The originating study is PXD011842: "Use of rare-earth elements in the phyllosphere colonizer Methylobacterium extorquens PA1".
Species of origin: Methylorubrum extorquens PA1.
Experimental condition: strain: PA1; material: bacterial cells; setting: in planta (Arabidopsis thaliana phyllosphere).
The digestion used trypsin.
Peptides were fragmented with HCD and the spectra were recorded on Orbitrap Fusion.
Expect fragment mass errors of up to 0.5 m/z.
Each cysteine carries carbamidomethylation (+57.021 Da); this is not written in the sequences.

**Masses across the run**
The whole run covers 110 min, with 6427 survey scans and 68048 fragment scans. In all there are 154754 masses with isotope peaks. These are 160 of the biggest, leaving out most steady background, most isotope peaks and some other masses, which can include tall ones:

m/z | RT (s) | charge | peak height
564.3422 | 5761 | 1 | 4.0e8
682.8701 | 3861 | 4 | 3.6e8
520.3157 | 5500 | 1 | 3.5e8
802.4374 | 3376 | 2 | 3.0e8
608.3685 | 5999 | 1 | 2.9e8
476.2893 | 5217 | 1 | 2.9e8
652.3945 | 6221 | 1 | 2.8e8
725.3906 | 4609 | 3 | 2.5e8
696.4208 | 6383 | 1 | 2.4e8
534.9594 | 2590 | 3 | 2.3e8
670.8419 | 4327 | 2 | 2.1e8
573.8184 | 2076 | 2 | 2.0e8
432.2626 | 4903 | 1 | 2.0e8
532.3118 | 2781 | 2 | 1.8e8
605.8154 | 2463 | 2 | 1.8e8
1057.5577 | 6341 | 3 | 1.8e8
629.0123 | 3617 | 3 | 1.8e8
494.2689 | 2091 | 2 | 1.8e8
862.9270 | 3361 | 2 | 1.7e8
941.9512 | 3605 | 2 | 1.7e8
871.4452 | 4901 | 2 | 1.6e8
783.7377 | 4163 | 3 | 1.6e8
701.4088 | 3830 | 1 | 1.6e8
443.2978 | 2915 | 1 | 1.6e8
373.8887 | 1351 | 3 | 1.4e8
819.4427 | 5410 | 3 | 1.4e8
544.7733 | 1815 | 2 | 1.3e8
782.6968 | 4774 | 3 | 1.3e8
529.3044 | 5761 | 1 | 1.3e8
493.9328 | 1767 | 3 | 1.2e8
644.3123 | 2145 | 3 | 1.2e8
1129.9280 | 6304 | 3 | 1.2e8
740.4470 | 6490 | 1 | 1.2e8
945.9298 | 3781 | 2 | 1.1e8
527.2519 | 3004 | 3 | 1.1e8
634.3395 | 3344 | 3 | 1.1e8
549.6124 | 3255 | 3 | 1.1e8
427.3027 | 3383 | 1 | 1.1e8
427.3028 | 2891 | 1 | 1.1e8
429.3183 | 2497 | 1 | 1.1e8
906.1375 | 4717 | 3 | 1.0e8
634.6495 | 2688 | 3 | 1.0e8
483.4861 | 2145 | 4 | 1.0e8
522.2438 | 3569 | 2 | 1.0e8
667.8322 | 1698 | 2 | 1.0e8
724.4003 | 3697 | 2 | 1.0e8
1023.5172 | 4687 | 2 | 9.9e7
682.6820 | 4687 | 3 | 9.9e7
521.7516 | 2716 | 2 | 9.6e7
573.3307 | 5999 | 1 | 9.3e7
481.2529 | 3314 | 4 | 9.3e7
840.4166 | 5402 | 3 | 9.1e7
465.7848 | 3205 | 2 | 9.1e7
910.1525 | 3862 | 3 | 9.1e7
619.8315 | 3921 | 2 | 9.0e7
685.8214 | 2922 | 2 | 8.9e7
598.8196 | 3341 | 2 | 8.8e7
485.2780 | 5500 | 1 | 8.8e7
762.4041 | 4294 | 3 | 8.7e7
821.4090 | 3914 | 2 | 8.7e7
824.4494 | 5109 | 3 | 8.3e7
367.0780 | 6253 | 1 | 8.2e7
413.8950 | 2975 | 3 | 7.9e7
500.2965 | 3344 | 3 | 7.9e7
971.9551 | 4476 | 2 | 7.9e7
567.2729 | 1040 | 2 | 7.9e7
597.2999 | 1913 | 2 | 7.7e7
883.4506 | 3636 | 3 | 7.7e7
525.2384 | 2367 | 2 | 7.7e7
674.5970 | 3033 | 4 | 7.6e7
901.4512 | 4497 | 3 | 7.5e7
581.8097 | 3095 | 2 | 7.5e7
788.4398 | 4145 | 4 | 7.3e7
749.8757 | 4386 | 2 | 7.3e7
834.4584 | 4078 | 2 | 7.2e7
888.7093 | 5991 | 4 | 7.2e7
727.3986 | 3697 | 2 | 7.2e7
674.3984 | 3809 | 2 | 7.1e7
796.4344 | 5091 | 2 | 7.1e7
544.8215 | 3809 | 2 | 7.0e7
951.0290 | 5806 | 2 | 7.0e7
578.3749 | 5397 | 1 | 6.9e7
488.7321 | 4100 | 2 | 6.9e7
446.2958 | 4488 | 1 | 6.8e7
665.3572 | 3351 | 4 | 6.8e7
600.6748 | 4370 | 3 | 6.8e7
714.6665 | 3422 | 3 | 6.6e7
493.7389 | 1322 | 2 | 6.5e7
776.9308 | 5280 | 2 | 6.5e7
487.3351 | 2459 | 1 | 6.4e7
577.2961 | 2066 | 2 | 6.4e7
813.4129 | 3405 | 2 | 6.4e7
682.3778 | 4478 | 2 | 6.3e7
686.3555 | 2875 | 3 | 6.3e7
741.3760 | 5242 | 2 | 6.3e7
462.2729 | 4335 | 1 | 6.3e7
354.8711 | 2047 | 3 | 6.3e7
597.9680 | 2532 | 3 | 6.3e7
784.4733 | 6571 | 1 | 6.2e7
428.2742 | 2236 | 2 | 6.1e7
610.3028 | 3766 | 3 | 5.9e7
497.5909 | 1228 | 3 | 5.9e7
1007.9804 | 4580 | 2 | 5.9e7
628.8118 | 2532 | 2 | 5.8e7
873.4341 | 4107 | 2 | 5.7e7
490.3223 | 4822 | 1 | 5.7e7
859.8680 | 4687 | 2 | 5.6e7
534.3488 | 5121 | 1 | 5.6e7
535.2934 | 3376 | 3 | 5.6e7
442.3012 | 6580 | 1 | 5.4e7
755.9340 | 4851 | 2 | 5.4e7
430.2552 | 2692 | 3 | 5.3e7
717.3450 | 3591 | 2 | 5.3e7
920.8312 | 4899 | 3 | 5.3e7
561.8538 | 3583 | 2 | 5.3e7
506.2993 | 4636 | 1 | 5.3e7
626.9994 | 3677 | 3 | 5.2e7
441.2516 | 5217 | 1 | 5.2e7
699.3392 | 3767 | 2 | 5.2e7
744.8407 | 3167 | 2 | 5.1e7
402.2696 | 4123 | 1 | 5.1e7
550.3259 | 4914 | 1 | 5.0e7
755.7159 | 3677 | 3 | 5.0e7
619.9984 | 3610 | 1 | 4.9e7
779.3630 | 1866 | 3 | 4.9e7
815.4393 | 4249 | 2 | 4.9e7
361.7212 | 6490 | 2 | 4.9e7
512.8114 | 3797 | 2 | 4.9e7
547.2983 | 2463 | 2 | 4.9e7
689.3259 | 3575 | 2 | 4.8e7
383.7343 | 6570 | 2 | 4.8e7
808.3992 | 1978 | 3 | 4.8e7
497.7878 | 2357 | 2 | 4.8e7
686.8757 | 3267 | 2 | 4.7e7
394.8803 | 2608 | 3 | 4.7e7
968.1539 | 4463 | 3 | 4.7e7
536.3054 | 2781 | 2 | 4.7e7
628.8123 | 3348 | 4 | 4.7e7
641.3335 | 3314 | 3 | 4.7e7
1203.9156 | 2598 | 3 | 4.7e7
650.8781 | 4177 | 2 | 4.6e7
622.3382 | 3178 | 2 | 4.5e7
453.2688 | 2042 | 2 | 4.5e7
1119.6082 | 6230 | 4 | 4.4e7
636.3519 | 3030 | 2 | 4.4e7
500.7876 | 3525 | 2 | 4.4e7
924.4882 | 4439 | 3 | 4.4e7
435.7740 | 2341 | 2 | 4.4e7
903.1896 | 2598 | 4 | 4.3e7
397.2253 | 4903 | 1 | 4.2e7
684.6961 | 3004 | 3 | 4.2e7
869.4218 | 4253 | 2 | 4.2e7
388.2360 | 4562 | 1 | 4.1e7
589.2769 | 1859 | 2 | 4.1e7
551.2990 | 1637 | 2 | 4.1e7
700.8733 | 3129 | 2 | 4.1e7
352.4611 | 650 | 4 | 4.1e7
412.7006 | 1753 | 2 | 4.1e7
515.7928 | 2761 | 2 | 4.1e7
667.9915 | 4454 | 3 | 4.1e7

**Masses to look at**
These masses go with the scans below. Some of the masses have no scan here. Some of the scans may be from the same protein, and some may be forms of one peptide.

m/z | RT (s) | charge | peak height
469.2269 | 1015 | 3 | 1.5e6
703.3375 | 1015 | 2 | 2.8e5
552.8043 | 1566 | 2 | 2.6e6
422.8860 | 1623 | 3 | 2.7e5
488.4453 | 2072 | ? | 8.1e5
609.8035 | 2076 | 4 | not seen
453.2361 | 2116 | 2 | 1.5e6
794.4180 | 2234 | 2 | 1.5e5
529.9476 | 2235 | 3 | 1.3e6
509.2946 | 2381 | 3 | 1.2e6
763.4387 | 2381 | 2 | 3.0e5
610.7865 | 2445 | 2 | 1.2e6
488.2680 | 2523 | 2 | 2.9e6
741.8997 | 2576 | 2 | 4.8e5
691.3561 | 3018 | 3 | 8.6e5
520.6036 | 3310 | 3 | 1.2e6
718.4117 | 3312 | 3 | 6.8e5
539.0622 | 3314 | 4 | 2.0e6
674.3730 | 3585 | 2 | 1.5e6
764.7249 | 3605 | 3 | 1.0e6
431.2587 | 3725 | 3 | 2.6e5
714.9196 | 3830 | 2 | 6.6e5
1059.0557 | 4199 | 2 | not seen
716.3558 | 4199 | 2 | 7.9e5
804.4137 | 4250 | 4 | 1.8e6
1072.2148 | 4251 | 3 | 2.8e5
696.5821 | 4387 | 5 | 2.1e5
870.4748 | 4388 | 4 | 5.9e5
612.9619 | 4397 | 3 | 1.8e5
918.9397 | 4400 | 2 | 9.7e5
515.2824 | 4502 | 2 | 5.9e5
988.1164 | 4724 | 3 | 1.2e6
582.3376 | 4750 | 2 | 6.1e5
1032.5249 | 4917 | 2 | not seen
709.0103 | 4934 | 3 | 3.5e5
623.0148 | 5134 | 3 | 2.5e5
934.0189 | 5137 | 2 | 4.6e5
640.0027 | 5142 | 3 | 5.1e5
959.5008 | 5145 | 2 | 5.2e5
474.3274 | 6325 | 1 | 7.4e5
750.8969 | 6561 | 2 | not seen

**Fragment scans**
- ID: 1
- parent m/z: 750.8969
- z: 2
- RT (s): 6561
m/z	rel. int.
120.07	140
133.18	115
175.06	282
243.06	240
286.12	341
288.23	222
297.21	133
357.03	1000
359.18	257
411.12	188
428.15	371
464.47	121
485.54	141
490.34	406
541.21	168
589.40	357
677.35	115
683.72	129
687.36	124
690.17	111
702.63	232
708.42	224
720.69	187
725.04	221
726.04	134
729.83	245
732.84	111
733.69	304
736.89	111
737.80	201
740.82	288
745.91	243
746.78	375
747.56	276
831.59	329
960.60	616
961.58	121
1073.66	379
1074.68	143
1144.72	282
Ranking:
- (carb)-AGNAALEEIVMAIR - very likely, 85%
Protein: 2-isopropylmalate synthase (leuA, A0A2N9AQT8, Methylorubrum extorquens)
Identified fragments: [(175.06, "y1"), (288.23, "y2"), (359.18, "y3"), (490.34, "y4"), (589.40, "y5"), (702.63, "y6"), (831.59, "y7"), (960.60, "y8"), (1073.66, "y9"), (1144.72, "y10"), (286.12, "b3"), (357.03, "b4"), (428.15, "b5"), (541.21, "b6"), (411.12, "b5-NH3"), (961.58, "y8 iso1"), (1074.68, "y9 iso1")]

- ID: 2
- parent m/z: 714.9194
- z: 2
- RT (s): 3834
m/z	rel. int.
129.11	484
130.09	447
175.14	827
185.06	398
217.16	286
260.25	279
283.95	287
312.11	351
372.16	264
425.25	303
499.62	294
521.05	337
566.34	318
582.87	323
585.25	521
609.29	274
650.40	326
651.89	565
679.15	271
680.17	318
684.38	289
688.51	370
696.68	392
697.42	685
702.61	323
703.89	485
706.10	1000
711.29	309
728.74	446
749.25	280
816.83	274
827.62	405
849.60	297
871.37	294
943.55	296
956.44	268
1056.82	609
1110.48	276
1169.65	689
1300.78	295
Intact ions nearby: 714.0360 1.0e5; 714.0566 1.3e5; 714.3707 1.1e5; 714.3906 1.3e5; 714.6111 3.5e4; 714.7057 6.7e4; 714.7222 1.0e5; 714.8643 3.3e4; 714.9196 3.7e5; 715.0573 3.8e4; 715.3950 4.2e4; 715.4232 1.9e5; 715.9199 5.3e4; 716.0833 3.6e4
Ranking:
- KTQDEVIEIILK - near certain, 99%
Protein: 2-isopropylmalate synthase (leuA, A0A2N9AQT8, Methylorubrum extorquens)
Identified fragments: [(260.25, "y2"), (728.74, "y6"), (827.62, "y7"), (956.44, "y8"), (1300.78, "y11"), (943.55, "b8"), (1056.82, "b9"), (1169.65, "b10"), (129.11, "y1-H2O"), (684.38, "b6-NH3"), (706.10, "p-H2O(2+)")]

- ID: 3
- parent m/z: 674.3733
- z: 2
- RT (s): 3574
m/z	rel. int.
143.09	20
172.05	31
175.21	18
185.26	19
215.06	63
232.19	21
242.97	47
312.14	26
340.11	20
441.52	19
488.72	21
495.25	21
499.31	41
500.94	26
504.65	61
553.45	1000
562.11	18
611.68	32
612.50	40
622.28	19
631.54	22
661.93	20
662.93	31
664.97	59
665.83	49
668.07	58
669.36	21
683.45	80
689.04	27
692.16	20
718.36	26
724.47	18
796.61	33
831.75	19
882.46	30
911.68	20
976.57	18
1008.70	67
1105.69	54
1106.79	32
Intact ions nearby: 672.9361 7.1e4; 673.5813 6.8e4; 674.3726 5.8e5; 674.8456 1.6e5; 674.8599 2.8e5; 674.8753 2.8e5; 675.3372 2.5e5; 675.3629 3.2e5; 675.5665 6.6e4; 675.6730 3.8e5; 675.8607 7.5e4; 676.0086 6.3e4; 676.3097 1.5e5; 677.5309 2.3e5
Ranking:
- GGGAPPDLALPVAGR - near certain, 99%
Protein: Uncharacterized protein (Mchl_4667, B7KQ48, Methylorubrum extorquens)
Identified fragments: [(175.21, "y1"), (232.19, "y2"), (499.31, "y5"), (612.50, "y6"), (683.45, "y7"), (796.61, "y8"), (1008.70, "y10"), (1105.69, "y11"), (553.45, "y11(2+)"), (172.05, "b3"), (242.97, "b4"), (340.11, "b5"), (718.36, "b9-H2O"), (312.14, "a5"), (1106.79, "y11 iso1")]

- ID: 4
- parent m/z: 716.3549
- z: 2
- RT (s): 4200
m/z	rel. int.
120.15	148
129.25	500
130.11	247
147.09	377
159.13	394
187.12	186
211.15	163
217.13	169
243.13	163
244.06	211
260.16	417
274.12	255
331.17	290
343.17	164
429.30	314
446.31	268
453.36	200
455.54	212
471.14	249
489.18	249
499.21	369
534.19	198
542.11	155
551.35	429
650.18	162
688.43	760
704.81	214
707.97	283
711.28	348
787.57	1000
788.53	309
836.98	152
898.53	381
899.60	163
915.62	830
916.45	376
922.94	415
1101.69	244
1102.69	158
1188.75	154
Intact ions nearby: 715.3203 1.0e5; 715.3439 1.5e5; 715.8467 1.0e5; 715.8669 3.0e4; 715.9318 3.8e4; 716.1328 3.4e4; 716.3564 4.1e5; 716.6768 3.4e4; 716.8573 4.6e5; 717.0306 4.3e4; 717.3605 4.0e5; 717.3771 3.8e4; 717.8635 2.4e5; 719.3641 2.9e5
Ranking:
- AGDSWQVNQWLK - near certain, 99%
Protein: 2,3,4,5-tetrahydropyridine-2,6-dicarboxylate N-succinyltransferase (dapD, A9W317, Methylorubrum extorquens)
Identified fragments: [(147.09, "y1"), (260.16, "y2"), (446.31, "y3"), (688.43, "y5"), (787.57, "y6"), (915.62, "y7"), (1101.69, "y8"), (551.35, "y8(2+)"), (1188.75, "y9"), (244.06, "b3"), (331.17, "b4"), (243.13, "y2-NH3"), (499.21, "b5-H2O"), (489.18, "a5"), (129.25, "b2 or y1-H2O"), (159.13, "immonium W"), (788.53, "y6 iso1"), (916.45, "y7 iso1"), (1102.69, "y8 iso1")]

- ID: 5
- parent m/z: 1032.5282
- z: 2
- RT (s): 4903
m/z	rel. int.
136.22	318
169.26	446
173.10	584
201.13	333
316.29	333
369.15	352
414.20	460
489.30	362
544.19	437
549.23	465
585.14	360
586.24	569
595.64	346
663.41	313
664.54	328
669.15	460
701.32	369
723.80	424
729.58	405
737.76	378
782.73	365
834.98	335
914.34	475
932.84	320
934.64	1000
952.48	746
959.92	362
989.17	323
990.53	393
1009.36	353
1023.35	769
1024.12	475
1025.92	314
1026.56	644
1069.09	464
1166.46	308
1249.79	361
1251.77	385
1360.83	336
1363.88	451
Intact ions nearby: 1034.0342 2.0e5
Ranking:
- SLQASVDNSLDAFNLWKR - very likely, 90%
Protein: Nucleoside deaminase (KEC54_13805, A0AAX3WQL6, Methylorubrum extorquens)
Identified fragments: [(489.30, "y3"), (934.64, "y7"), (1249.79, "y10"), (1363.88, "y11"), (932.84, "y16(2+)"), (989.17, "y17(2+)"), (201.13, "b2"), (586.24, "b6"), (701.32, "b7"), (173.10, "a2"), (1023.35, "p-H2O(2+)")]

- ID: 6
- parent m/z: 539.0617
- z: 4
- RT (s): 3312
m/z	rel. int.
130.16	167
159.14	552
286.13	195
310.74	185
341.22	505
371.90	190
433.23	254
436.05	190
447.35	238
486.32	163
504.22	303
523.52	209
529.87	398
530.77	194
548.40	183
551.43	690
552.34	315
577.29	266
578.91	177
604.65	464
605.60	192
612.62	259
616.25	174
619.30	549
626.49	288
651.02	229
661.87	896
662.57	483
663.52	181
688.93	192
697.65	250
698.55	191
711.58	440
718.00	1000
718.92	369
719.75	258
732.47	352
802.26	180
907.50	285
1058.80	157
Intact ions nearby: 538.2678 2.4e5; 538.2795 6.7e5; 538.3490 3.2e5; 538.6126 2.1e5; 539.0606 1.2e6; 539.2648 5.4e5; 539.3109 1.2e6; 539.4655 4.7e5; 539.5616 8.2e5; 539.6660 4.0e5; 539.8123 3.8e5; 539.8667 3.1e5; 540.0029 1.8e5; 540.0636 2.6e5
Ranking:
- ARLPLPAPAAHGVAVLDAGGTAK - near certain, 99%
Protein: Uncharacterized protein (Mchl_4667, B7KQ48, Methylorubrum extorquens)
Identified fragments: [(433.23, "y5"), (504.22, "y6"), (619.30, "y7"), (732.47, "y8"), (1058.80, "y12"), (529.87, "y12(2+)"), (718.00, "y16(2+)"), (802.26, "y18(2+)"), (907.50, "y20(2+)"), (341.22, "b3"), (551.43, "b5"), (548.40, "b11(2+)"), (577.29, "b12(2+)"), (626.49, "b13(2+)"), (661.87, "b14(2+)"), (711.58, "b15(2+)"), (612.62, "b20(3+)"), (130.16, "y1-NH3"), (486.32, "y6-H2O"), (552.34, "b5 iso1")]

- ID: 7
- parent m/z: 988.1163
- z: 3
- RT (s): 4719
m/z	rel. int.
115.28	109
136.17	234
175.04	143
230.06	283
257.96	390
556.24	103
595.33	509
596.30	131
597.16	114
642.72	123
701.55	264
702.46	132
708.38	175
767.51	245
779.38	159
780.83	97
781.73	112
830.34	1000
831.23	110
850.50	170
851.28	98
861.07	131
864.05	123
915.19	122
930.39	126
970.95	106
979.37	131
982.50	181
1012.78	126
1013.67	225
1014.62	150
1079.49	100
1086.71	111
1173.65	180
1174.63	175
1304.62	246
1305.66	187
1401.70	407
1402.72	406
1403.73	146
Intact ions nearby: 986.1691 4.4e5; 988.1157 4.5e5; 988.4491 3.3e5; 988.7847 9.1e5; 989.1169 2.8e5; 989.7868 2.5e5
Ranking:
- GATSHTVIYSSAEPCPMCYAAIYWAR - near certain, 99%
Protein: Nucleoside deaminase (KEC54_13805, A0AAX3WQL6, Methylorubrum extorquens)
Identified fragments: [(175.04, "y1"), (595.33, "y4"), (708.38, "y5"), (779.38, "y6"), (850.50, "y7"), (1013.67, "y8"), (1173.65, "y9"), (230.06, "b3"), (767.51, "b8"), (701.55, "b14(2+) or y11(2+)"), (781.73, "b15(2+) or y12(2+)"), (830.34, "y13(2+) or b16(2+)"), (930.39, "y15(2+) or b9"), (1304.62, "y10 or b13"), (1401.70, "y11 or b14"), (982.50, "p-H2O(3+)"), (136.17, "immonium Y"), (596.30, "y4 iso1"), (1014.62, "y8 iso1")]

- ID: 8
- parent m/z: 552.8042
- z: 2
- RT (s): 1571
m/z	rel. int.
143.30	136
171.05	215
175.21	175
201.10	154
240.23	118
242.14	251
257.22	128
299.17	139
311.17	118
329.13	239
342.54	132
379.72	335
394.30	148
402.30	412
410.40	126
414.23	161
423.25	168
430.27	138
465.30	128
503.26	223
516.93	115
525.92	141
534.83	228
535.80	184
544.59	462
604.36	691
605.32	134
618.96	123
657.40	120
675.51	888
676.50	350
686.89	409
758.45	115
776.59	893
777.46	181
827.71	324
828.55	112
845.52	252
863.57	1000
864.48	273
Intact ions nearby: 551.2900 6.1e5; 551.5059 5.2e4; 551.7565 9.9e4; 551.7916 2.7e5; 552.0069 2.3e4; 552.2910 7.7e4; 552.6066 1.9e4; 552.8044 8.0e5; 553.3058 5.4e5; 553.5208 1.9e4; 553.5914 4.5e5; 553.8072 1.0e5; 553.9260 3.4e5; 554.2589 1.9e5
Ranking:
- AGISTATTGAVR - near certain, 99%
Protein: 2,3,4,5-tetrahydropyridine-2,6-dicarboxylate N-succinyltransferase (dapD, A9W317, Methylorubrum extorquens)
Identified fragments: [(175.21, "y1"), (402.30, "y4"), (503.26, "y5"), (604.36, "y6"), (675.51, "y7"), (776.59, "y8"), (863.57, "y9"), (242.14, "b3"), (329.13, "b4"), (430.27, "b5"), (257.22, "y2-NH3"), (657.40, "y7-H2O"), (758.45, "y8-H2O"), (845.52, "y9-H2O"), (311.17, "b4-H2O"), (605.32, "y6 iso1"), (676.50, "y7 iso1"), (777.46, "y8 iso1"), (864.48, "y9 iso1")]

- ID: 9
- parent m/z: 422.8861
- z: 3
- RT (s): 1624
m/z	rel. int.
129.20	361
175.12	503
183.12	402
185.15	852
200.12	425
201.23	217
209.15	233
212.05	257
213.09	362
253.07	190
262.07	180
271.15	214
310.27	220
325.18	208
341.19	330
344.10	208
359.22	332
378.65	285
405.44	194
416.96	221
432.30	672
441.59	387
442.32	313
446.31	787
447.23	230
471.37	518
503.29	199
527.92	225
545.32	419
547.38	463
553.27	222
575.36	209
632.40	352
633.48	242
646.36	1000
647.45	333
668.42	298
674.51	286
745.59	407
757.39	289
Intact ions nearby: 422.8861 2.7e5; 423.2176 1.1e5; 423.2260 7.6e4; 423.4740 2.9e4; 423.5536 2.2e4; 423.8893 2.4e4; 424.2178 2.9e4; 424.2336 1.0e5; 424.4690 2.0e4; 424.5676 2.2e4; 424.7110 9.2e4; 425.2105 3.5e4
Ranking:
- DPTAHAEVSAIR - near certain, 99%
Protein: Nucleoside deaminase (KEC54_13805, A0AAX3WQL6, Methylorubrum extorquens)
Identified fragments: [(175.12, "y1"), (359.22, "y3"), (446.31, "y4"), (545.32, "y5"), (674.51, "y6"), (441.59, "y8(2+)"), (527.92, "y10(2+)"), (213.09, "b2"), (271.15, "y2-NH3"), (341.19, "y3-H2O"), (185.15, "a2"), (416.96, "p-H2O(3+)"), (447.23, "y4 iso1")]

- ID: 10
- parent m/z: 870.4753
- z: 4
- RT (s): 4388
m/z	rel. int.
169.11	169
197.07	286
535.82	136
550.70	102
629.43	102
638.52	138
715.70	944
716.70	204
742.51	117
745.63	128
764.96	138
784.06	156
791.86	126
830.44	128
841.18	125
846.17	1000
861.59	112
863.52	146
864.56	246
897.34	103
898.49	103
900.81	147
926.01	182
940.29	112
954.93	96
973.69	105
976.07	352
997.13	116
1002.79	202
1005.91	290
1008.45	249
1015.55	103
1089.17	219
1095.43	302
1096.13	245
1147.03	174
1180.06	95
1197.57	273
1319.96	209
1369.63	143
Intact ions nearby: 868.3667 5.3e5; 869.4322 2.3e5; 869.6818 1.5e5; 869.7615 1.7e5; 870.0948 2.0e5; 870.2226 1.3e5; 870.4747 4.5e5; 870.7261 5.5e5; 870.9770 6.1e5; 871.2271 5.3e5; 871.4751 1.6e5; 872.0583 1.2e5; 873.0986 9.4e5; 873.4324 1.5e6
Ranking:
- VPPYSVVVSGTTPGKPLPDGTPGPGLYCAVIVKR - very likely, 90%
Protein: 2,3,4,5-tetrahydropyridine-2,6-dicarboxylate N-succinyltransferase (dapD, A9W317, Methylorubrum extorquens)
Identified fragments: [(715.70, "y13(2+)"), (900.81, "y17(2+)"), (1005.91, "y19(2+)"), (1147.03, "y22(2+)"), (764.96, "y22(3+)"), (1197.57, "y23(2+)"), (1319.96, "y26(2+)"), (1369.63, "y27(2+)"), (197.07, "b2"), (742.51, "b7"), (784.06, "b16(2+)"), (1180.06, "b25(2+)"), (169.11, "a2"), (638.52, "y11(2+) or y18(3+)"), (1008.45, "y8 or y30(3+)"), (1089.17, "y21-H2O(2+) or y32-H2O(3+)")]

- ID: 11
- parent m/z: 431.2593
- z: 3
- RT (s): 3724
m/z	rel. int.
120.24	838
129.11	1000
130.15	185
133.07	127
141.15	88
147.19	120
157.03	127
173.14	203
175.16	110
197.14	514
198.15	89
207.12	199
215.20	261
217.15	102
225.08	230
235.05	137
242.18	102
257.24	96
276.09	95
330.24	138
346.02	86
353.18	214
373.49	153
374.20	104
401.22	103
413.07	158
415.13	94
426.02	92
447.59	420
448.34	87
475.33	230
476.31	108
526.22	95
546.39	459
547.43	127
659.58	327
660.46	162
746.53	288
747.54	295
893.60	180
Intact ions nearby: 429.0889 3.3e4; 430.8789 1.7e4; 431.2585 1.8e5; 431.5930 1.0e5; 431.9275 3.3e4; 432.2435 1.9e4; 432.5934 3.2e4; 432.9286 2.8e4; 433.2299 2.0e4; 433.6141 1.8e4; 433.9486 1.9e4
Ranking:
- ELGVFSLASIKK - near certain, 99%
Protein: Nucleoside deaminase (KEC54_13805, A0AAX3WQL6, Methylorubrum extorquens)
Identified fragments: [(147.19, "y1"), (475.33, "y4"), (659.58, "y6"), (330.24, "y6(2+)"), (893.60, "y8"), (447.59, "y8(2+)"), (129.11, "y1-H2O"), (257.24, "y2-H2O"), (215.20, "a2"), (374.20, "y7(2+) or b7(2+)"), (546.39, "y5 or b5"), (746.53, "y7 or b7"), (120.24, "immonium F"), (660.46, "y6 iso1")]

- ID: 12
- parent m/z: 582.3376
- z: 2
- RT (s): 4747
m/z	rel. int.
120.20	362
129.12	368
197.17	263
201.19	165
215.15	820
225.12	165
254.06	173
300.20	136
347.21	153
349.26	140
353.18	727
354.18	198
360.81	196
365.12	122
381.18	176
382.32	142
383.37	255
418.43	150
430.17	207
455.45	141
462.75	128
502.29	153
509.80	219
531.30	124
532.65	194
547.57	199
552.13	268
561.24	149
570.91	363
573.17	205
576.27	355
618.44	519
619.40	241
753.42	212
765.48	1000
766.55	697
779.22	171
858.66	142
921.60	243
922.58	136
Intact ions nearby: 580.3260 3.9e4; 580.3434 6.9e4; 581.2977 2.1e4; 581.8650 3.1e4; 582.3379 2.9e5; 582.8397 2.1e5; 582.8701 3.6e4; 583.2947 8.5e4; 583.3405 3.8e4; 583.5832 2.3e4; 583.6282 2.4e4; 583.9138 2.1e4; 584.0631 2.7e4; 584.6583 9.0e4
Compared with scan 11, this peptide measures about 128.10 Da lighter. Shifted by that mass, divided by the ion's charge: that scan's y4 to 347.21 (y3 here), y6 to 531.30 (y5 here), y8 to 765.48 (y7 here), y8(2+) to 383.37 (y7(2+) here).
Ranking:
- ELGVFSLASIK - near certain, 99%
Protein: Nucleoside deaminase (KEC54_13805, A0AAX3WQL6, Methylorubrum extorquens)
Identified fragments: [(347.21, "y3"), (418.43, "y4"), (531.30, "y5"), (618.44, "y6"), (765.48, "y7"), (383.37, "y7(2+)"), (921.60, "y9"), (300.20, "b3"), (129.12, "y1-H2O"), (225.12, "b2-H2O"), (381.18, "b4-H2O"), (215.15, "a2"), (120.20, "immonium F"), (619.40, "y6 iso1"), (922.58, "y9 iso1")]

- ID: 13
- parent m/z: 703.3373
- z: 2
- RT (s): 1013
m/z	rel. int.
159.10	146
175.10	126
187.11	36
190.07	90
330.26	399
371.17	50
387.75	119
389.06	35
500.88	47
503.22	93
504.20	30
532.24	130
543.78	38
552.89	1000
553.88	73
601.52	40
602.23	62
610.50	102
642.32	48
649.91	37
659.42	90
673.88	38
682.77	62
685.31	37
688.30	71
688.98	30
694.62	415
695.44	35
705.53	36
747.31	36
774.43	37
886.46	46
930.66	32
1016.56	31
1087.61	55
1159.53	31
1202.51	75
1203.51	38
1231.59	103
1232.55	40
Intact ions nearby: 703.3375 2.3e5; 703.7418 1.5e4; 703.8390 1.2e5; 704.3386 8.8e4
Ranking:
- SVDSNEDRLSGAR - near certain, 99%
Protein: Response regulator (BK022_19135, A0A1S1P2M2, Methylorubrum extorquens)
Identified fragments: [(175.10, "y1"), (659.42, "y6"), (330.26, "y6(2+)"), (774.43, "y7"), (387.75, "y7(2+)"), (552.89, "y10(2+)"), (610.50, "y11(2+)"), (187.11, "b2"), (389.06, "b4"), (747.31, "b7"), (1016.56, "b9"), (1231.59, "b12"), (642.32, "y6-NH3"), (1087.61, "y10-NH3"), (1202.51, "y11-NH3"), (371.17, "b4-H2O"), (159.10, "a2"), (503.22, "b5 or y5"), (694.62, "p-H2O(2+)"), (1203.51, "y11-NH3 iso1"), (1232.55, "b12 iso1")]

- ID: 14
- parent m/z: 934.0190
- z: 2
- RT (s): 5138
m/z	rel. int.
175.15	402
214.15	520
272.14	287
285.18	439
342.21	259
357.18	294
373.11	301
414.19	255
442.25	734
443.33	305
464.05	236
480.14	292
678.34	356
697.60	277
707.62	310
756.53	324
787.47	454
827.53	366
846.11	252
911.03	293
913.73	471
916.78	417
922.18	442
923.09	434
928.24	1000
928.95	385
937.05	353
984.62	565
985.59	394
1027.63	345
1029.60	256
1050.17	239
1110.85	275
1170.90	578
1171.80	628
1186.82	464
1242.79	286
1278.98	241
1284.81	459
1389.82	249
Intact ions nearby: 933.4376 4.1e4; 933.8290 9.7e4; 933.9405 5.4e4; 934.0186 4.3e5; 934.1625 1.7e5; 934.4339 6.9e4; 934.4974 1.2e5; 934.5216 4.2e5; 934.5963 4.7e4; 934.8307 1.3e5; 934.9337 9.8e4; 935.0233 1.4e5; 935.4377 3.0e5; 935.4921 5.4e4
Ranking:
- GPGSDVALSVATSGLLPVAR - very likely, 90%
Protein: Uncharacterized protein (Mchl_4667, B7KQ48, Methylorubrum extorquens)
Identified fragments: [(175.15, "y1"), (442.25, "y4"), (913.73, "y9"), (984.62, "y10"), (1170.90, "y12"), (678.34, "y14(2+)"), (414.19, "b5"), (697.60, "b8"), (707.62, "y7-H2O"), (443.33, "y4 iso1"), (985.59, "y10 iso1")]

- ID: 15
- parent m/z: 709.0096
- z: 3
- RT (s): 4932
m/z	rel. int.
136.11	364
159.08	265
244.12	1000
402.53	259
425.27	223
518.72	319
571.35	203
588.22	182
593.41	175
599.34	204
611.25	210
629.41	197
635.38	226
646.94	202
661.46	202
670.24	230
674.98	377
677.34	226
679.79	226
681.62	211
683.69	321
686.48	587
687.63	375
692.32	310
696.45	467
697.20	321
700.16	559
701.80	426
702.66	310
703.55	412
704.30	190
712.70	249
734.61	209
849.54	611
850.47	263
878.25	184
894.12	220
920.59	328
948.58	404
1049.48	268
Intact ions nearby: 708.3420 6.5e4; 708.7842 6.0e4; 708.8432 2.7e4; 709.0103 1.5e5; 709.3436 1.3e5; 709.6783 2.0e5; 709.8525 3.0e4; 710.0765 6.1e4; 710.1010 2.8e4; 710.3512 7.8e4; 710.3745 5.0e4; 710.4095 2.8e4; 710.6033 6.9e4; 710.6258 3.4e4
Ranking:
- DRPLFGYVQEWNNFDPK - near certain, 99%
Protein: Nucleoside deaminase (KEC54_13805, A0AAX3WQL6, Methylorubrum extorquens)
Identified fragments: [(244.12, "y2"), (734.61, "y6"), (920.59, "y7"), (1049.48, "y8"), (629.41, "b5"), (686.48, "b6"), (849.54, "b7"), (425.27, "b7(2+)"), (948.58, "b8"), (696.45, "b11(2+)"), (136.11, "immonium Y"), (159.08, "immonium W"), (850.47, "b7 iso1")]

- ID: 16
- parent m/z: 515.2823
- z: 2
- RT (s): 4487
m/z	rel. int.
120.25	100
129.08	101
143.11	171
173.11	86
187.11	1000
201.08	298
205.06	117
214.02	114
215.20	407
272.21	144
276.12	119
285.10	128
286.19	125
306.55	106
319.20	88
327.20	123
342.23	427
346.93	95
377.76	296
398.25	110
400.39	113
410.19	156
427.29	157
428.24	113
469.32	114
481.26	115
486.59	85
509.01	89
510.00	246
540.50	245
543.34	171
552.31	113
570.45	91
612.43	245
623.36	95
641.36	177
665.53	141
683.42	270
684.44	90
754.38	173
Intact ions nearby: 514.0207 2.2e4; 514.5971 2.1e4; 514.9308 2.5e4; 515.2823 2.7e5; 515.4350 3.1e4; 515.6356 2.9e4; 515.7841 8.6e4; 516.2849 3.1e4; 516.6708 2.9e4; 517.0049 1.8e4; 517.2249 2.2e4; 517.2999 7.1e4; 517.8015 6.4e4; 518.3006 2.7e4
Ranking:
- TLAAAIAAAAEG - near certain, 99%
Protein: Response regulator (BK022_19135, A0A1S1P2M2, Methylorubrum extorquens)
Identified fragments: [(205.06, "y2"), (276.12, "y3"), (215.20, "b2"), (286.19, "b3"), (428.24, "b5"), (612.43, "b7"), (683.42, "b8"), (754.38, "b9"), (410.19, "b5-H2O"), (187.11, "a2"), (684.44, "b8 iso1")]

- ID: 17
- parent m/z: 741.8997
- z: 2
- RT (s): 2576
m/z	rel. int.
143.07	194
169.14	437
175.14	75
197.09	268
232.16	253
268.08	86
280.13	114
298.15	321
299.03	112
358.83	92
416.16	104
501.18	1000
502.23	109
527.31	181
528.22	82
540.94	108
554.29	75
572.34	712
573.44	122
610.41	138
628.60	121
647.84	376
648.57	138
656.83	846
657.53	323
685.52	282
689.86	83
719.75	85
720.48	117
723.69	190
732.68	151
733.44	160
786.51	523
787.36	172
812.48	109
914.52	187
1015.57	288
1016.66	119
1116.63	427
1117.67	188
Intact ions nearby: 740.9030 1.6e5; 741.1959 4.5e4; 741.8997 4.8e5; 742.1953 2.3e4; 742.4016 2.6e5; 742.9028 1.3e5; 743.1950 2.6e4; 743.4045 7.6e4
Ranking:
- AVPVTTQTLAPGDGR - near certain, 99%
Protein: Uncharacterized protein (Mchl_4667, B7KQ48, Methylorubrum extorquens)
Identified fragments: [(175.14, "y1"), (232.16, "y2"), (501.18, "y5"), (572.34, "y6"), (685.52, "y7"), (786.51, "y8"), (914.52, "y9"), (1015.57, "y10"), (1116.63, "y11"), (656.83, "y13(2+)"), (268.08, "b3"), (554.29, "y6-H2O"), (143.07, "a2"), (502.23, "y5 iso1"), (573.44, "y6 iso1"), (787.36, "y8 iso1"), (1016.66, "y10 iso1"), (1117.67, "y11 iso1")]

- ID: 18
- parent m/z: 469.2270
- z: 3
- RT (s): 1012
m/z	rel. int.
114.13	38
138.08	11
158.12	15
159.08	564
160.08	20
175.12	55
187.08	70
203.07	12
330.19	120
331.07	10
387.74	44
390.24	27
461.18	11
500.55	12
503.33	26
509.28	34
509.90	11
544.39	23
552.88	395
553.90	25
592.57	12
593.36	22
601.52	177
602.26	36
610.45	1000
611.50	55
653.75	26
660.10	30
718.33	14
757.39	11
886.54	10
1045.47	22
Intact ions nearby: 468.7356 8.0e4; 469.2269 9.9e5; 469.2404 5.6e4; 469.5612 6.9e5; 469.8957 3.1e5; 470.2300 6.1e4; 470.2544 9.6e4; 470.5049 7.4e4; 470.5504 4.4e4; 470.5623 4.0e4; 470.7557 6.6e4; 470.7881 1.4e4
The same neutral mass as scan 13, at another charge and at about the same time. Recurring here: that scan's b2, y1, y6(2+), y7(2+), y10(2+) and y11(2+).
Ranking:
- SVDSNEDRLSGAR - near certain, 99%
Protein: Response regulator (BK022_19135, A0A1S1P2M2, Methylorubrum extorquens)
Identified fragments: [(175.12, "y1"), (390.24, "y4"), (330.19, "y6(2+)"), (387.74, "y7(2+)"), (552.88, "y10(2+)"), (610.45, "y11(2+)"), (660.10, "y12(2+)"), (187.08, "b2"), (601.52, "y11-H2O(2+)"), (159.08, "a2")]

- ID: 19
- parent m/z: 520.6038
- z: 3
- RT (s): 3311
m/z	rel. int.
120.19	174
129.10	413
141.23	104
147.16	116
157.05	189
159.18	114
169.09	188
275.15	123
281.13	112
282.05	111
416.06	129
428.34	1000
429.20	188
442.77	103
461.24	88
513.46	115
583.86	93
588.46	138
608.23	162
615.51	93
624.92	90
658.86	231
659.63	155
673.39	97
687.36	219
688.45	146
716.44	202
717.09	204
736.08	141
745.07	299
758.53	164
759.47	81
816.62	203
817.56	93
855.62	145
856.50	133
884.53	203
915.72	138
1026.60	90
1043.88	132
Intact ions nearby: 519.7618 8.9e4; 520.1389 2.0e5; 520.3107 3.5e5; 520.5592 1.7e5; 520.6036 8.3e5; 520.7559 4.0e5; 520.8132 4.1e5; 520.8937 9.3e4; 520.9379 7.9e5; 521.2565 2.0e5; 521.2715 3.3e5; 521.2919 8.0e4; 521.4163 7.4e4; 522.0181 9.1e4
Relative to scan 4, this peptide measures about 128.09 Da heavier. The peaks in common include scan 4's y1. Moved by the same mass, divided by the ion's charge: that scan's y5 to 816.62 (y6 here), y6 to 915.72 (y7 here), y7 to 1043.88 (y8 here), y8(2+) to 615.51 (y9(2+) here).
Ranking:
- AGDSWQVNQWLKK - near certain, 99%
Protein: 2,3,4,5-tetrahydropyridine-2,6-dicarboxylate N-succinyltransferase (dapD, A9W317, Methylorubrum extorquens)
Identified fragments: [(147.16, "y1"), (275.15, "y2"), (816.62, "y6"), (915.72, "y7"), (1043.88, "y8"), (615.51, "y9(2+)"), (658.86, "y10(2+)"), (716.44, "y11(2+)"), (745.07, "y12(2+)"), (129.10, "b2"), (159.18, "immonium W"), (817.56, "y6 iso1")]

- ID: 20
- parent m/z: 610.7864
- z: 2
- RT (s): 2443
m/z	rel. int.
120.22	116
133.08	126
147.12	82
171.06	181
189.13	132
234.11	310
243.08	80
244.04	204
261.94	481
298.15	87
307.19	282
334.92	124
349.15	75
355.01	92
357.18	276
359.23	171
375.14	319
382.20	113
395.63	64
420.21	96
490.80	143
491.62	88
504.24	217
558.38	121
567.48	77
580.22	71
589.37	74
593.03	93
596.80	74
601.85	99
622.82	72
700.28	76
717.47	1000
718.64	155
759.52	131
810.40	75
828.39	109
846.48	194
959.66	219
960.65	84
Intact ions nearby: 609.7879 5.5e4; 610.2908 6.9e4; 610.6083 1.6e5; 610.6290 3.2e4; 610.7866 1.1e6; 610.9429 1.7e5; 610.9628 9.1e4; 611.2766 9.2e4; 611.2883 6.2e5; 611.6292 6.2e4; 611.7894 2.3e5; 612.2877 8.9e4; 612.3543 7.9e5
Ranking:
- CTLEPEALCK - near certain, 99%
Protein: Nucleoside deaminase (KEC54_13805, A0AAX3WQL6, Methylorubrum extorquens)
Identified fragments: [(147.12, "y1"), (307.19, "y2"), (420.21, "y3"), (717.47, "y6"), (359.23, "y6(2+)"), (846.48, "y7"), (959.66, "y8"), (261.94, "b2"), (375.14, "b3"), (504.24, "b4"), (700.28, "y6-NH3"), (828.39, "y7-H2O"), (244.04, "b2-H2O"), (357.18, "b3-H2O"), (133.08, "a1"), (234.11, "a2"), (601.85, "p-H2O(2+)"), (718.64, "y6 iso1"), (960.65, "y8 iso1")]

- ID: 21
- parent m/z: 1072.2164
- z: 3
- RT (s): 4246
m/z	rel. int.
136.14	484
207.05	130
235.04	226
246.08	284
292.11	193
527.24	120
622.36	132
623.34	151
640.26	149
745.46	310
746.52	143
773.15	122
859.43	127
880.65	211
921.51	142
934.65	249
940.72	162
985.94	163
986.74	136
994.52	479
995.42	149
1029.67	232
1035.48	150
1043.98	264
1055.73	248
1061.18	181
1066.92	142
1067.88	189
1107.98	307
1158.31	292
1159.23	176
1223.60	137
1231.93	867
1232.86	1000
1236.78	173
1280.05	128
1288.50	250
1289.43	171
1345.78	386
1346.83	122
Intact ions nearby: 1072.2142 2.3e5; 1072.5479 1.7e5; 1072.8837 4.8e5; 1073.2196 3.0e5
Ranking:
- AYYQNIFTQVQVRPVEPEHGIPISSDAR - very likely, 90%
Protein: Reaction center protein M chain (pufM, A0AAX3WBB1, Methylorubrum extorquens)
Identified fragments: [(246.08, "y2"), (745.46, "y7"), (880.65, "y16(2+)"), (1043.98, "y19(2+)"), (1107.98, "y20(2+)"), (1158.31, "y21(2+)"), (1231.93, "y22(2+)"), (1288.50, "y23(2+)"), (859.43, "y23(3+)"), (235.04, "b2"), (640.26, "b5"), (1035.48, "y10-NH3"), (623.34, "b5-NH3"), (207.05, "a2"), (994.52, "y18(2+) or y26(3+)"), (136.14, "immonium Y"), (746.52, "y7 iso1")]

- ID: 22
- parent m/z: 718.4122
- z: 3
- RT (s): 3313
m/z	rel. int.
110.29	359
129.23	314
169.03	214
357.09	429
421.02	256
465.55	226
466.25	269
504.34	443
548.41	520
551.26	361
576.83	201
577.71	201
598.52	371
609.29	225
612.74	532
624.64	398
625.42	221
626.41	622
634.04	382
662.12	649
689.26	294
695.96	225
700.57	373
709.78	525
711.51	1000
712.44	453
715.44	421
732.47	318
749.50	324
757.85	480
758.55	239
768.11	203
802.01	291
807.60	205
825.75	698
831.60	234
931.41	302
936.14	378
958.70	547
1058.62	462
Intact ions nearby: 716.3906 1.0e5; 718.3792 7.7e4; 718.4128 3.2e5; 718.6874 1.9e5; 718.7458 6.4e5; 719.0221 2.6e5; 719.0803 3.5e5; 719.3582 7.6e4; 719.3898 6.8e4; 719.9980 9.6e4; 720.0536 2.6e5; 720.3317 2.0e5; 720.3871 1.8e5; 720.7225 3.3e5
The same neutral mass as scan 6, in a different charge state and at about the same time. Recurring here: that scan's b13(2+), b14(2+), b15(2+), b20(3+), y6, y8, y12 and y18(2+).
Ranking:
- ARLPLPAPAAHGVAVLDAGGTAK - very likely, 90%
Protein: Uncharacterized protein (Mchl_4667, B7KQ48, Methylorubrum extorquens)
Identified fragments: [(504.34, "y6"), (732.47, "y8"), (831.60, "y9"), (1058.62, "y12"), (598.52, "y13(2+)"), (634.04, "y14(2+)"), (802.01, "y18(2+)"), (958.70, "b10"), (548.41, "b11(2+)"), (576.83, "b12(2+)"), (626.41, "b13(2+)"), (662.12, "b14(2+)"), (711.51, "b15(2+)"), (768.11, "b16(2+)"), (825.75, "b17(2+)"), (612.74, "b20(3+)"), (129.23, "y1-H2O"), (110.29, "immonium H")]

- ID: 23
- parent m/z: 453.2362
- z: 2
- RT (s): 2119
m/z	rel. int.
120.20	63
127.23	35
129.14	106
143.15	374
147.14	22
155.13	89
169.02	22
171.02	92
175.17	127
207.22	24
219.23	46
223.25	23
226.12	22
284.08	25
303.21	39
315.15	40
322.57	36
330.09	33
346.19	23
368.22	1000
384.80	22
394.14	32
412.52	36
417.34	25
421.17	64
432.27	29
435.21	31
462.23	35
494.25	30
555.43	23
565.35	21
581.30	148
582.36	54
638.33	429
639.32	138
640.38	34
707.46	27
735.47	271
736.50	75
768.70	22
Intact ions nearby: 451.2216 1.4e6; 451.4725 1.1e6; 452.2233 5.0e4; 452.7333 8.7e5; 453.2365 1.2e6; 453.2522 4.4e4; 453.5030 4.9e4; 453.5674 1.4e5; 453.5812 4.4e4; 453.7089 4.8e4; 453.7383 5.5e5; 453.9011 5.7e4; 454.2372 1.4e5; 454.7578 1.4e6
Ranking:
- AVPGCFVR - near certain, 99%
Protein: 2,3,4,5-tetrahydropyridine-2,6-dicarboxylate N-succinyltransferase (dapD, A9W317, Methylorubrum extorquens)
Identified fragments: [(175.17, "y1"), (421.17, "y3"), (581.30, "y4"), (638.33, "y5"), (735.47, "y6"), (368.22, "y6(2+)"), (171.02, "b2"), (143.15, "a2"), (120.20, "immonium F"), (582.36, "y4 iso1"), (639.32, "y5 iso1"), (736.50, "y6 iso1")]

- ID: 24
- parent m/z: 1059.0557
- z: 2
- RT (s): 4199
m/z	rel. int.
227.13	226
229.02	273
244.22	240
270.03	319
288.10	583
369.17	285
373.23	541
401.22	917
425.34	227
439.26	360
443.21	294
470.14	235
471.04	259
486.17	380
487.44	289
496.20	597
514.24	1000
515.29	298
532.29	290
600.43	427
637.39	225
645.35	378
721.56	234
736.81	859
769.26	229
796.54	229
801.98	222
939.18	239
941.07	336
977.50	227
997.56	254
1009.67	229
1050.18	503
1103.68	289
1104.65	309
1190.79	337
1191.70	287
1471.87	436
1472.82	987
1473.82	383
Ranking: no peptide assigned

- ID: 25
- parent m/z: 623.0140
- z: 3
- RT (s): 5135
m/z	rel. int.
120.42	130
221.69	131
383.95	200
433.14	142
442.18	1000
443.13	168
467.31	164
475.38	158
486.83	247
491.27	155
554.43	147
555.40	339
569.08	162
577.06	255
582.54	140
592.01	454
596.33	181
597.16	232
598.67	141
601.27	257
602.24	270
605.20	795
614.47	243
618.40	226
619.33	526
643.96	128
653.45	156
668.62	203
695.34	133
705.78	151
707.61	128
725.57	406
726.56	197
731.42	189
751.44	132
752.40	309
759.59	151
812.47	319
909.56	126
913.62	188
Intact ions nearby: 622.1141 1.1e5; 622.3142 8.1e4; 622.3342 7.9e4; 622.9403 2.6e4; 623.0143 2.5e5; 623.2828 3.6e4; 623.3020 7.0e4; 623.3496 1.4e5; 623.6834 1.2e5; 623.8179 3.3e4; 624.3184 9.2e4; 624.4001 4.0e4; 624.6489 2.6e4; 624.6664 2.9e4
Ranking:
- GPGSDVALSVATSGLLPVAR - very likely, 90%
Protein: Uncharacterized protein (Mchl_4667, B7KQ48, Methylorubrum extorquens)
Identified fragments: [(221.69, "y4(2+)"), (555.40, "y5"), (668.62, "y6"), (725.57, "y7"), (812.47, "y8"), (913.62, "y9"), (577.06, "y12-H2O(2+)"), (442.18, "y4 or b10(2+)"), (726.56, "y7 iso1")]

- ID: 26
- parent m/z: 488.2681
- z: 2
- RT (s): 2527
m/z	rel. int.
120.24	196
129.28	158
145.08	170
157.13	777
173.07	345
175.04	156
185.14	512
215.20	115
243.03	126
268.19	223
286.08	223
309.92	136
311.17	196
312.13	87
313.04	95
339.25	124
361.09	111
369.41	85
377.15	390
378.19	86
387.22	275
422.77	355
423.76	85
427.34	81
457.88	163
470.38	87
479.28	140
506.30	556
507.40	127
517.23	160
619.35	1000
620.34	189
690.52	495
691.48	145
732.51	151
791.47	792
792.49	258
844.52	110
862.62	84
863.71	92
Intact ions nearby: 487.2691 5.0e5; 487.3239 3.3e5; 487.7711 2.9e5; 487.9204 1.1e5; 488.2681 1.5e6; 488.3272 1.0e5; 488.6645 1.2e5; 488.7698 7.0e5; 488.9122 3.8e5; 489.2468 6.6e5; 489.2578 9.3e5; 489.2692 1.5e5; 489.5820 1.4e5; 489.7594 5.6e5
Ranking:
- LATALEMAR - near certain, 99%
Protein: Response regulator (BK022_19135, A0A1S1P2M2, Methylorubrum extorquens)
Identified fragments: [(175.04, "y1"), (377.15, "y3"), (506.30, "y4"), (619.35, "y5"), (690.52, "y6"), (791.47, "y7"), (862.62, "y8"), (185.14, "b2"), (286.08, "b3"), (470.38, "b5"), (844.52, "y8-H2O"), (268.19, "b3-H2O"), (339.25, "b4-H2O"), (157.13, "a2 or y1-H2O"), (479.28, "p-H2O(2+)"), (378.19, "y3 iso1"), (507.40, "y4 iso1"), (620.34, "y5 iso1"), (691.48, "y6 iso1"), (792.49, "y7 iso1")]

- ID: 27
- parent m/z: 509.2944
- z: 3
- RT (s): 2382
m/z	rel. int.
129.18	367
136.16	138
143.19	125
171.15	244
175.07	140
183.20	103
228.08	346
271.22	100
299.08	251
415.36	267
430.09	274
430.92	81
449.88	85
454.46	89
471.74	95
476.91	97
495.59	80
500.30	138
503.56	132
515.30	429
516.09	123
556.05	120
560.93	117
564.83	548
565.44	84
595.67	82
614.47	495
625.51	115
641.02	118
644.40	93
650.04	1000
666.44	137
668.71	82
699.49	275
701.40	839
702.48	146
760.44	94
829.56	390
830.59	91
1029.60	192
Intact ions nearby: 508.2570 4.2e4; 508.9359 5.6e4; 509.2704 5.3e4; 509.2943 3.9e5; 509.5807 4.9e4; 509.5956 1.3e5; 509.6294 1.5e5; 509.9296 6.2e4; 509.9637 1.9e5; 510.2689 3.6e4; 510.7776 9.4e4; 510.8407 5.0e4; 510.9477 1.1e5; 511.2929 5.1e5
Ranking:
- GAVAVVSLKGGSPVER - near certain, 99%
Protein: Uncharacterized protein (Mchl_4667, B7KQ48, Methylorubrum extorquens)
Identified fragments: [(175.07, "y1"), (500.30, "y4"), (644.40, "y6"), (701.40, "y7"), (829.56, "y8"), (415.36, "y8(2+)"), (471.74, "y9(2+)"), (1029.60, "y10"), (515.30, "y10(2+)"), (564.83, "y11(2+)"), (614.47, "y12(2+)"), (650.04, "y13(2+)"), (699.49, "y14(2+)"), (129.18, "b2"), (228.08, "b3"), (299.08, "b4"), (556.05, "y11-H2O(2+)"), (641.02, "y13-H2O(2+)"), (271.22, "a4 or y8-H2O(3+)"), (503.56, "p-H2O(3+)"), (702.48, "y7 iso1"), (830.59, "y8 iso1")]

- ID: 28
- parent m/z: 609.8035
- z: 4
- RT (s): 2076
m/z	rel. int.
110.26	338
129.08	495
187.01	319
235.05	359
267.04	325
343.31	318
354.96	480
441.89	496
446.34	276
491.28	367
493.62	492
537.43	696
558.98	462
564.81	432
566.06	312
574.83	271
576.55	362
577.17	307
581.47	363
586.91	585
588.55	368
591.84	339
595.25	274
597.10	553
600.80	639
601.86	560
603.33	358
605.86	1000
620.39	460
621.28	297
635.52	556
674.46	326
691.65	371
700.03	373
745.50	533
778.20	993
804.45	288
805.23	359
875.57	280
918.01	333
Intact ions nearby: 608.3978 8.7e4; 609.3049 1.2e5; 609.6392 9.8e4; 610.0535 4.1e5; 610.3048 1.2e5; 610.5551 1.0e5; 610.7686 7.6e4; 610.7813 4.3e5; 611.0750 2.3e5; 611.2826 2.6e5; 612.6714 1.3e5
Ranking:
- NHNHVPEWRDPTAHAEVSAIR - very likely, 90%
Protein: Nucleoside deaminase (KEC54_13805, A0AAX3WQL6, Methylorubrum extorquens)
Identified fragments: [(446.34, "y4"), (674.46, "y6"), (745.50, "y7"), (576.55, "y11(2+)"), (805.23, "y14(2+)"), (918.01, "y16(2+)"), (778.20, "b13(2+)"), (564.81, "b14(3+)"), (588.55, "b15(3+)"), (110.26, "immonium H")]

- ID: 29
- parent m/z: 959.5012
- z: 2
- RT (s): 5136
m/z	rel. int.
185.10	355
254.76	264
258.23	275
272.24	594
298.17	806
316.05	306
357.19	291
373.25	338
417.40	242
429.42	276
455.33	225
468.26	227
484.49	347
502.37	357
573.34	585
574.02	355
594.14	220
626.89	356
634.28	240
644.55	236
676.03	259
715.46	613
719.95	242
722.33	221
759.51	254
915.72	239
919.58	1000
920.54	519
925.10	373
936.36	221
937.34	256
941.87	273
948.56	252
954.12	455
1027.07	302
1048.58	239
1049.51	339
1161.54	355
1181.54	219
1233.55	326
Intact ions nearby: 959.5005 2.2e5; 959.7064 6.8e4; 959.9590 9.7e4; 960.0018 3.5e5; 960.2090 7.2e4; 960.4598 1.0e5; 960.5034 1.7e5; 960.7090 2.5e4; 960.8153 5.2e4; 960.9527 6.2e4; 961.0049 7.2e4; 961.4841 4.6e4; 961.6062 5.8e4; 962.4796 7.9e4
Ranking:
- TTLIGAEAIEGFAAAETPR - near certain, 99%
Protein: Uncharacterized protein (Mchl_4667, B7KQ48, Methylorubrum extorquens)
Identified fragments: [(272.24, "y2"), (373.25, "y3"), (502.37, "y4"), (573.34, "y5"), (644.55, "y6"), (715.46, "y7"), (919.58, "y9"), (1048.58, "y10"), (1161.54, "y11"), (316.05, "b3"), (429.42, "b4"), (185.10, "b2-H2O"), (298.17, "b3-H2O"), (468.26, "b5-H2O"), (920.54, "y9 iso1")]

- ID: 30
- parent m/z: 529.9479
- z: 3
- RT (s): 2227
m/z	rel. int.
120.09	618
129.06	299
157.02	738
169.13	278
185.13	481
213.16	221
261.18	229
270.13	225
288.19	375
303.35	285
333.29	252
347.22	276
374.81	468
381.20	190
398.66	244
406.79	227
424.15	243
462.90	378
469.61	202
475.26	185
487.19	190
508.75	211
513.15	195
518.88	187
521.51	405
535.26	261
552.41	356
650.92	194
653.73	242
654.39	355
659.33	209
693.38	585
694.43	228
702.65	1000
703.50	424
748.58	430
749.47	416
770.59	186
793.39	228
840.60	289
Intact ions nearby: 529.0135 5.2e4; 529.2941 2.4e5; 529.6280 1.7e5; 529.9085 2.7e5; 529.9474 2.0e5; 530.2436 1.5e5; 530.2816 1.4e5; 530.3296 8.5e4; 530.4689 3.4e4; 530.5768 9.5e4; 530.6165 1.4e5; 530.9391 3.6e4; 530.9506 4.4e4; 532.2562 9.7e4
Ranking:
- LVSHAANFPVQYNK - near certain, 99%
Protein: 2-isopropylmalate synthase (leuA, A0A2N9AQT8, Methylorubrum extorquens)
Identified fragments: [(261.18, "y2"), (424.15, "y3"), (552.41, "y4"), (748.58, "y6"), (374.81, "y6(2+)"), (213.16, "b2"), (693.38, "b7"), (347.22, "b7(2+)"), (840.60, "b8"), (469.61, "b9(2+)"), (518.88, "b10(2+)"), (535.26, "y4-NH3"), (185.13, "a2"), (120.09, "immonium F"), (694.43, "b7 iso1")]

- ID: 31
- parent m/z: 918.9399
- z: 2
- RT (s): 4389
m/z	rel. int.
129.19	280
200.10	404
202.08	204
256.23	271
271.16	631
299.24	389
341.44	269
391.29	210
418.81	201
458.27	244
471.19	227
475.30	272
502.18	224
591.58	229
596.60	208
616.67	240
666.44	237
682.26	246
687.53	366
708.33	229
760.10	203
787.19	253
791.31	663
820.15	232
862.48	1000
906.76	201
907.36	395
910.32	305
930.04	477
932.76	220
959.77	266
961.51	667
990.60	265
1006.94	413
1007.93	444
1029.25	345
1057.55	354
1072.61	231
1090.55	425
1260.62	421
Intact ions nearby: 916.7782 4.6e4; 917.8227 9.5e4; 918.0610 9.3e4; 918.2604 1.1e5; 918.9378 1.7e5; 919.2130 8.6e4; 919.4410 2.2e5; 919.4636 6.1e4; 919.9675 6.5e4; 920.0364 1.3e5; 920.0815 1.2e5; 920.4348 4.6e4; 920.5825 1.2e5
Ranking:
- AAGVYDGIEVAGNQWMR - very likely, 90%
Protein: Nucleoside deaminase (KEC54_13805, A0AAX3WQL6, Methylorubrum extorquens)
Identified fragments: [(791.31, "y6"), (862.48, "y7"), (961.51, "y8"), (1090.55, "y9"), (1260.62, "y11"), (200.10, "b3"), (299.24, "b4"), (475.30, "y3-NH3"), (1072.61, "y9-H2O"), (271.16, "a4"), (910.32, "p-H2O(2+)")]

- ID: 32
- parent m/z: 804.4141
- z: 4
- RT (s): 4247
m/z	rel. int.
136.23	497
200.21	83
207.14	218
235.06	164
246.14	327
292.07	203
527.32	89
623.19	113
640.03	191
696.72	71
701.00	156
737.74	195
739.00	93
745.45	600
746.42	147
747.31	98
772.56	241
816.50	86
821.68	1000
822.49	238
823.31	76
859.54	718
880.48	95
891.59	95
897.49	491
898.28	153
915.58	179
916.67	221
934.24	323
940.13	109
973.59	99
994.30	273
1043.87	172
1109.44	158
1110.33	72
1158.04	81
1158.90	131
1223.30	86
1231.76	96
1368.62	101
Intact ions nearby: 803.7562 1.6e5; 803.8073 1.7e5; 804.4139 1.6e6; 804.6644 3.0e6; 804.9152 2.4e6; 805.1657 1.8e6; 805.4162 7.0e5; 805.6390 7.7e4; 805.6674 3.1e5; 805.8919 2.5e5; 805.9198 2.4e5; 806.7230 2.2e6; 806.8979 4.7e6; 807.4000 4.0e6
The same neutral mass as scan 21, at another charge and at about the same time. The peaks in common include scan 21's b2, y2, y7, y16(2+), y19(2+), y21(2+), y22(2+) and y23(3+).
Ranking:
- AYYQNIFTQVQVRPVEPEHGIPISSDAR - very likely, 90%
Protein: Reaction center protein M chain (pufM, A0AAX3WBB1, Methylorubrum extorquens)
Identified fragments: [(246.14, "y2"), (745.45, "y7"), (915.58, "y9"), (880.48, "y16(2+)"), (1043.87, "y19(2+)"), (739.00, "y20(3+)"), (1158.04, "y21(2+)"), (772.56, "y21(3+)"), (1231.76, "y22(2+)"), (821.68, "y22(3+)"), (859.54, "y23(3+)"), (940.13, "y25(3+)"), (235.06, "b2"), (623.19, "b5-NH3"), (207.14, "a2"), (640.03, "y12(2+) or b5"), (897.49, "y24(3+) or y9-H2O"), (994.30, "y18(2+) or y26(3+)"), (136.23, "immonium Y"), (746.42, "y7 iso1")]

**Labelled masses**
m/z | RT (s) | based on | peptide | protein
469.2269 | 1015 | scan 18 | SVDSNEDRLSGAR | Response regulator (A0A1S1P2M2)
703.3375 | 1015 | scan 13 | SVDSNEDRLSGAR | Response regulator (A0A1S1P2M2)
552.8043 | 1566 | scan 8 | AGISTATTGAVR | dapD
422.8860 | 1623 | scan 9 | DPTAHAEVSAIR | Nucleoside deaminase (A0AAX3WQL6)
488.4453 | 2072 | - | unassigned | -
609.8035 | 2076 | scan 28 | NHNHVPEWRDPTAHAEVSAIR | Nucleoside deaminase (A0AAX3WQL6)
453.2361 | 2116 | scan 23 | AVPGCFVR | dapD
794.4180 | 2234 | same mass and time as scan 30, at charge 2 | LVSHAANFPVQYNK | leuA
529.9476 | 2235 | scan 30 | LVSHAANFPVQYNK | leuA
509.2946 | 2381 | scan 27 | GAVAVVSLKGGSPVER | Uncharacterized protein (B7KQ48)
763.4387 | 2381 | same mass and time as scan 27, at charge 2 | GAVAVVSLKGGSPVER | Uncharacterized protein (B7KQ48)
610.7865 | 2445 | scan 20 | CTLEPEALCK | Nucleoside deaminase (A0AAX3WQL6)
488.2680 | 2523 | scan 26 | LATALEMAR | Response regulator (A0A1S1P2M2)
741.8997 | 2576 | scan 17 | AVPVTTQTLAPGDGR | Uncharacterized protein (B7KQ48)
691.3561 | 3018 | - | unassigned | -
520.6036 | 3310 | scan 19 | AGDSWQVNQWLKK | dapD
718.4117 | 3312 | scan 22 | ARLPLPAPAAHGVAVLDAGGTAK | Uncharacterized protein (B7KQ48)
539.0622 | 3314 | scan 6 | ARLPLPAPAAHGVAVLDAGGTAK | Uncharacterized protein (B7KQ48)
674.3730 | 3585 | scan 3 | GGGAPPDLALPVAGR | Uncharacterized protein (B7KQ48)
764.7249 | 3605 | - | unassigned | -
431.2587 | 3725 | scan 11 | ELGVFSLASIKK | Nucleoside deaminase (A0AAX3WQL6)
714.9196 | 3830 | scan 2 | KTQDEVIEIILK | leuA
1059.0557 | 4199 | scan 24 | unassigned | -
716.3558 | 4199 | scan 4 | AGDSWQVNQWLK | dapD
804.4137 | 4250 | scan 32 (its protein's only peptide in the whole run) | AYYQNIFTQVQVRPVEPEHGIPISSDAR | pufM (rests on one peptide)
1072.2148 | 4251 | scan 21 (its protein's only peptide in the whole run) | AYYQNIFTQVQVRPVEPEHGIPISSDAR | pufM (rests on one peptide)
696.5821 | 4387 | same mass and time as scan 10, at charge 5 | VPPYSVVVSGTTPGKPLPDGTPGPGLYCAVIVKR | dapD
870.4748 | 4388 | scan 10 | VPPYSVVVSGTTPGKPLPDGTPGPGLYCAVIVKR | dapD
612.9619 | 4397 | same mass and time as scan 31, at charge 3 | AAGVYDGIEVAGNQWMR | Nucleoside deaminase (A0AAX3WQL6)
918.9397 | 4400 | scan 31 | AAGVYDGIEVAGNQWMR | Nucleoside deaminase (A0AAX3WQL6)
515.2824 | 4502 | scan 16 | TLAAAIAAAAEG | Response regulator (A0A1S1P2M2)
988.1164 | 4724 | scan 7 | GATSHTVIYSSAEPCPMCYAAIYWAR | Nucleoside deaminase (A0AAX3WQL6)
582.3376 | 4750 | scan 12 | ELGVFSLASIK | Nucleoside deaminase (A0AAX3WQL6)
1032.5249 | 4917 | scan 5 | SLQASVDNSLDAFNLWKR | Nucleoside deaminase (A0AAX3WQL6)
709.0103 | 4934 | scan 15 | DRPLFGYVQEWNNFDPK | Nucleoside deaminase (A0AAX3WQL6)
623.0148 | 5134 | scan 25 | GPGSDVALSVATSGLLPVAR | Uncharacterized protein (B7KQ48)
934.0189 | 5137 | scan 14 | GPGSDVALSVATSGLLPVAR | Uncharacterized protein (B7KQ48)
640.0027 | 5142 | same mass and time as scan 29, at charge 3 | TTLIGAEAIEGFAAAETPR | Uncharacterized protein (B7KQ48)
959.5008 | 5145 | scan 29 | TTLIGAEAIEGFAAAETPR | Uncharacterized protein (B7KQ48)
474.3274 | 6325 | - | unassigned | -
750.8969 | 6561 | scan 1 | (carb)-AGNAALEEIVMAIR | leuA

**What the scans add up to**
- Scans 1, 2 and 30: 3 peptides of 2-isopropylmalate synthase (leuA, A0A2N9AQT8, Methylorubrum extorquens). These scans cover residues 120-131, 243-256 and 279-292 of its 520 residues.
- Scans 3, 6, 14, 17, 22, 25, 27 and 29: 6 peptides of Uncharacterized protein (Mchl_4667, B7KQ48, Methylorubrum extorquens). These scans cover residues 42-61, 102-120, 171-185 and 311-364 of its 381 residues.
- Scans 4, 8, 10, 19 and 23: 5 peptides of 2,3,4,5-tetrahydropyridine-2,6-dicarboxylate N-succinyltransferase (dapD, A9W317, Methylorubrum extorquens). These scans cover residues 18-29, 50-62, 108-115 and 230-263 of its 280 residues.
- Scans 5, 7, 9, 11, 12, 15, 20, 28 and 31: 9 peptides of Nucleoside deaminase (KEC54_13805, A0AAX3WQL6, Methylorubrum extorquens). These scans cover residues 77-103, 114-130, 167-187, 192-203, 212-237 and 278-295 of its 301 residues.
- Scans 13, 16, 18 and 26: 3 peptides of Response regulator (BK022_19135, A0A1S1P2M2, Methylorubrum extorquens). These scans cover residues 2-14, 46-54 and 119-130 of its 130 residues.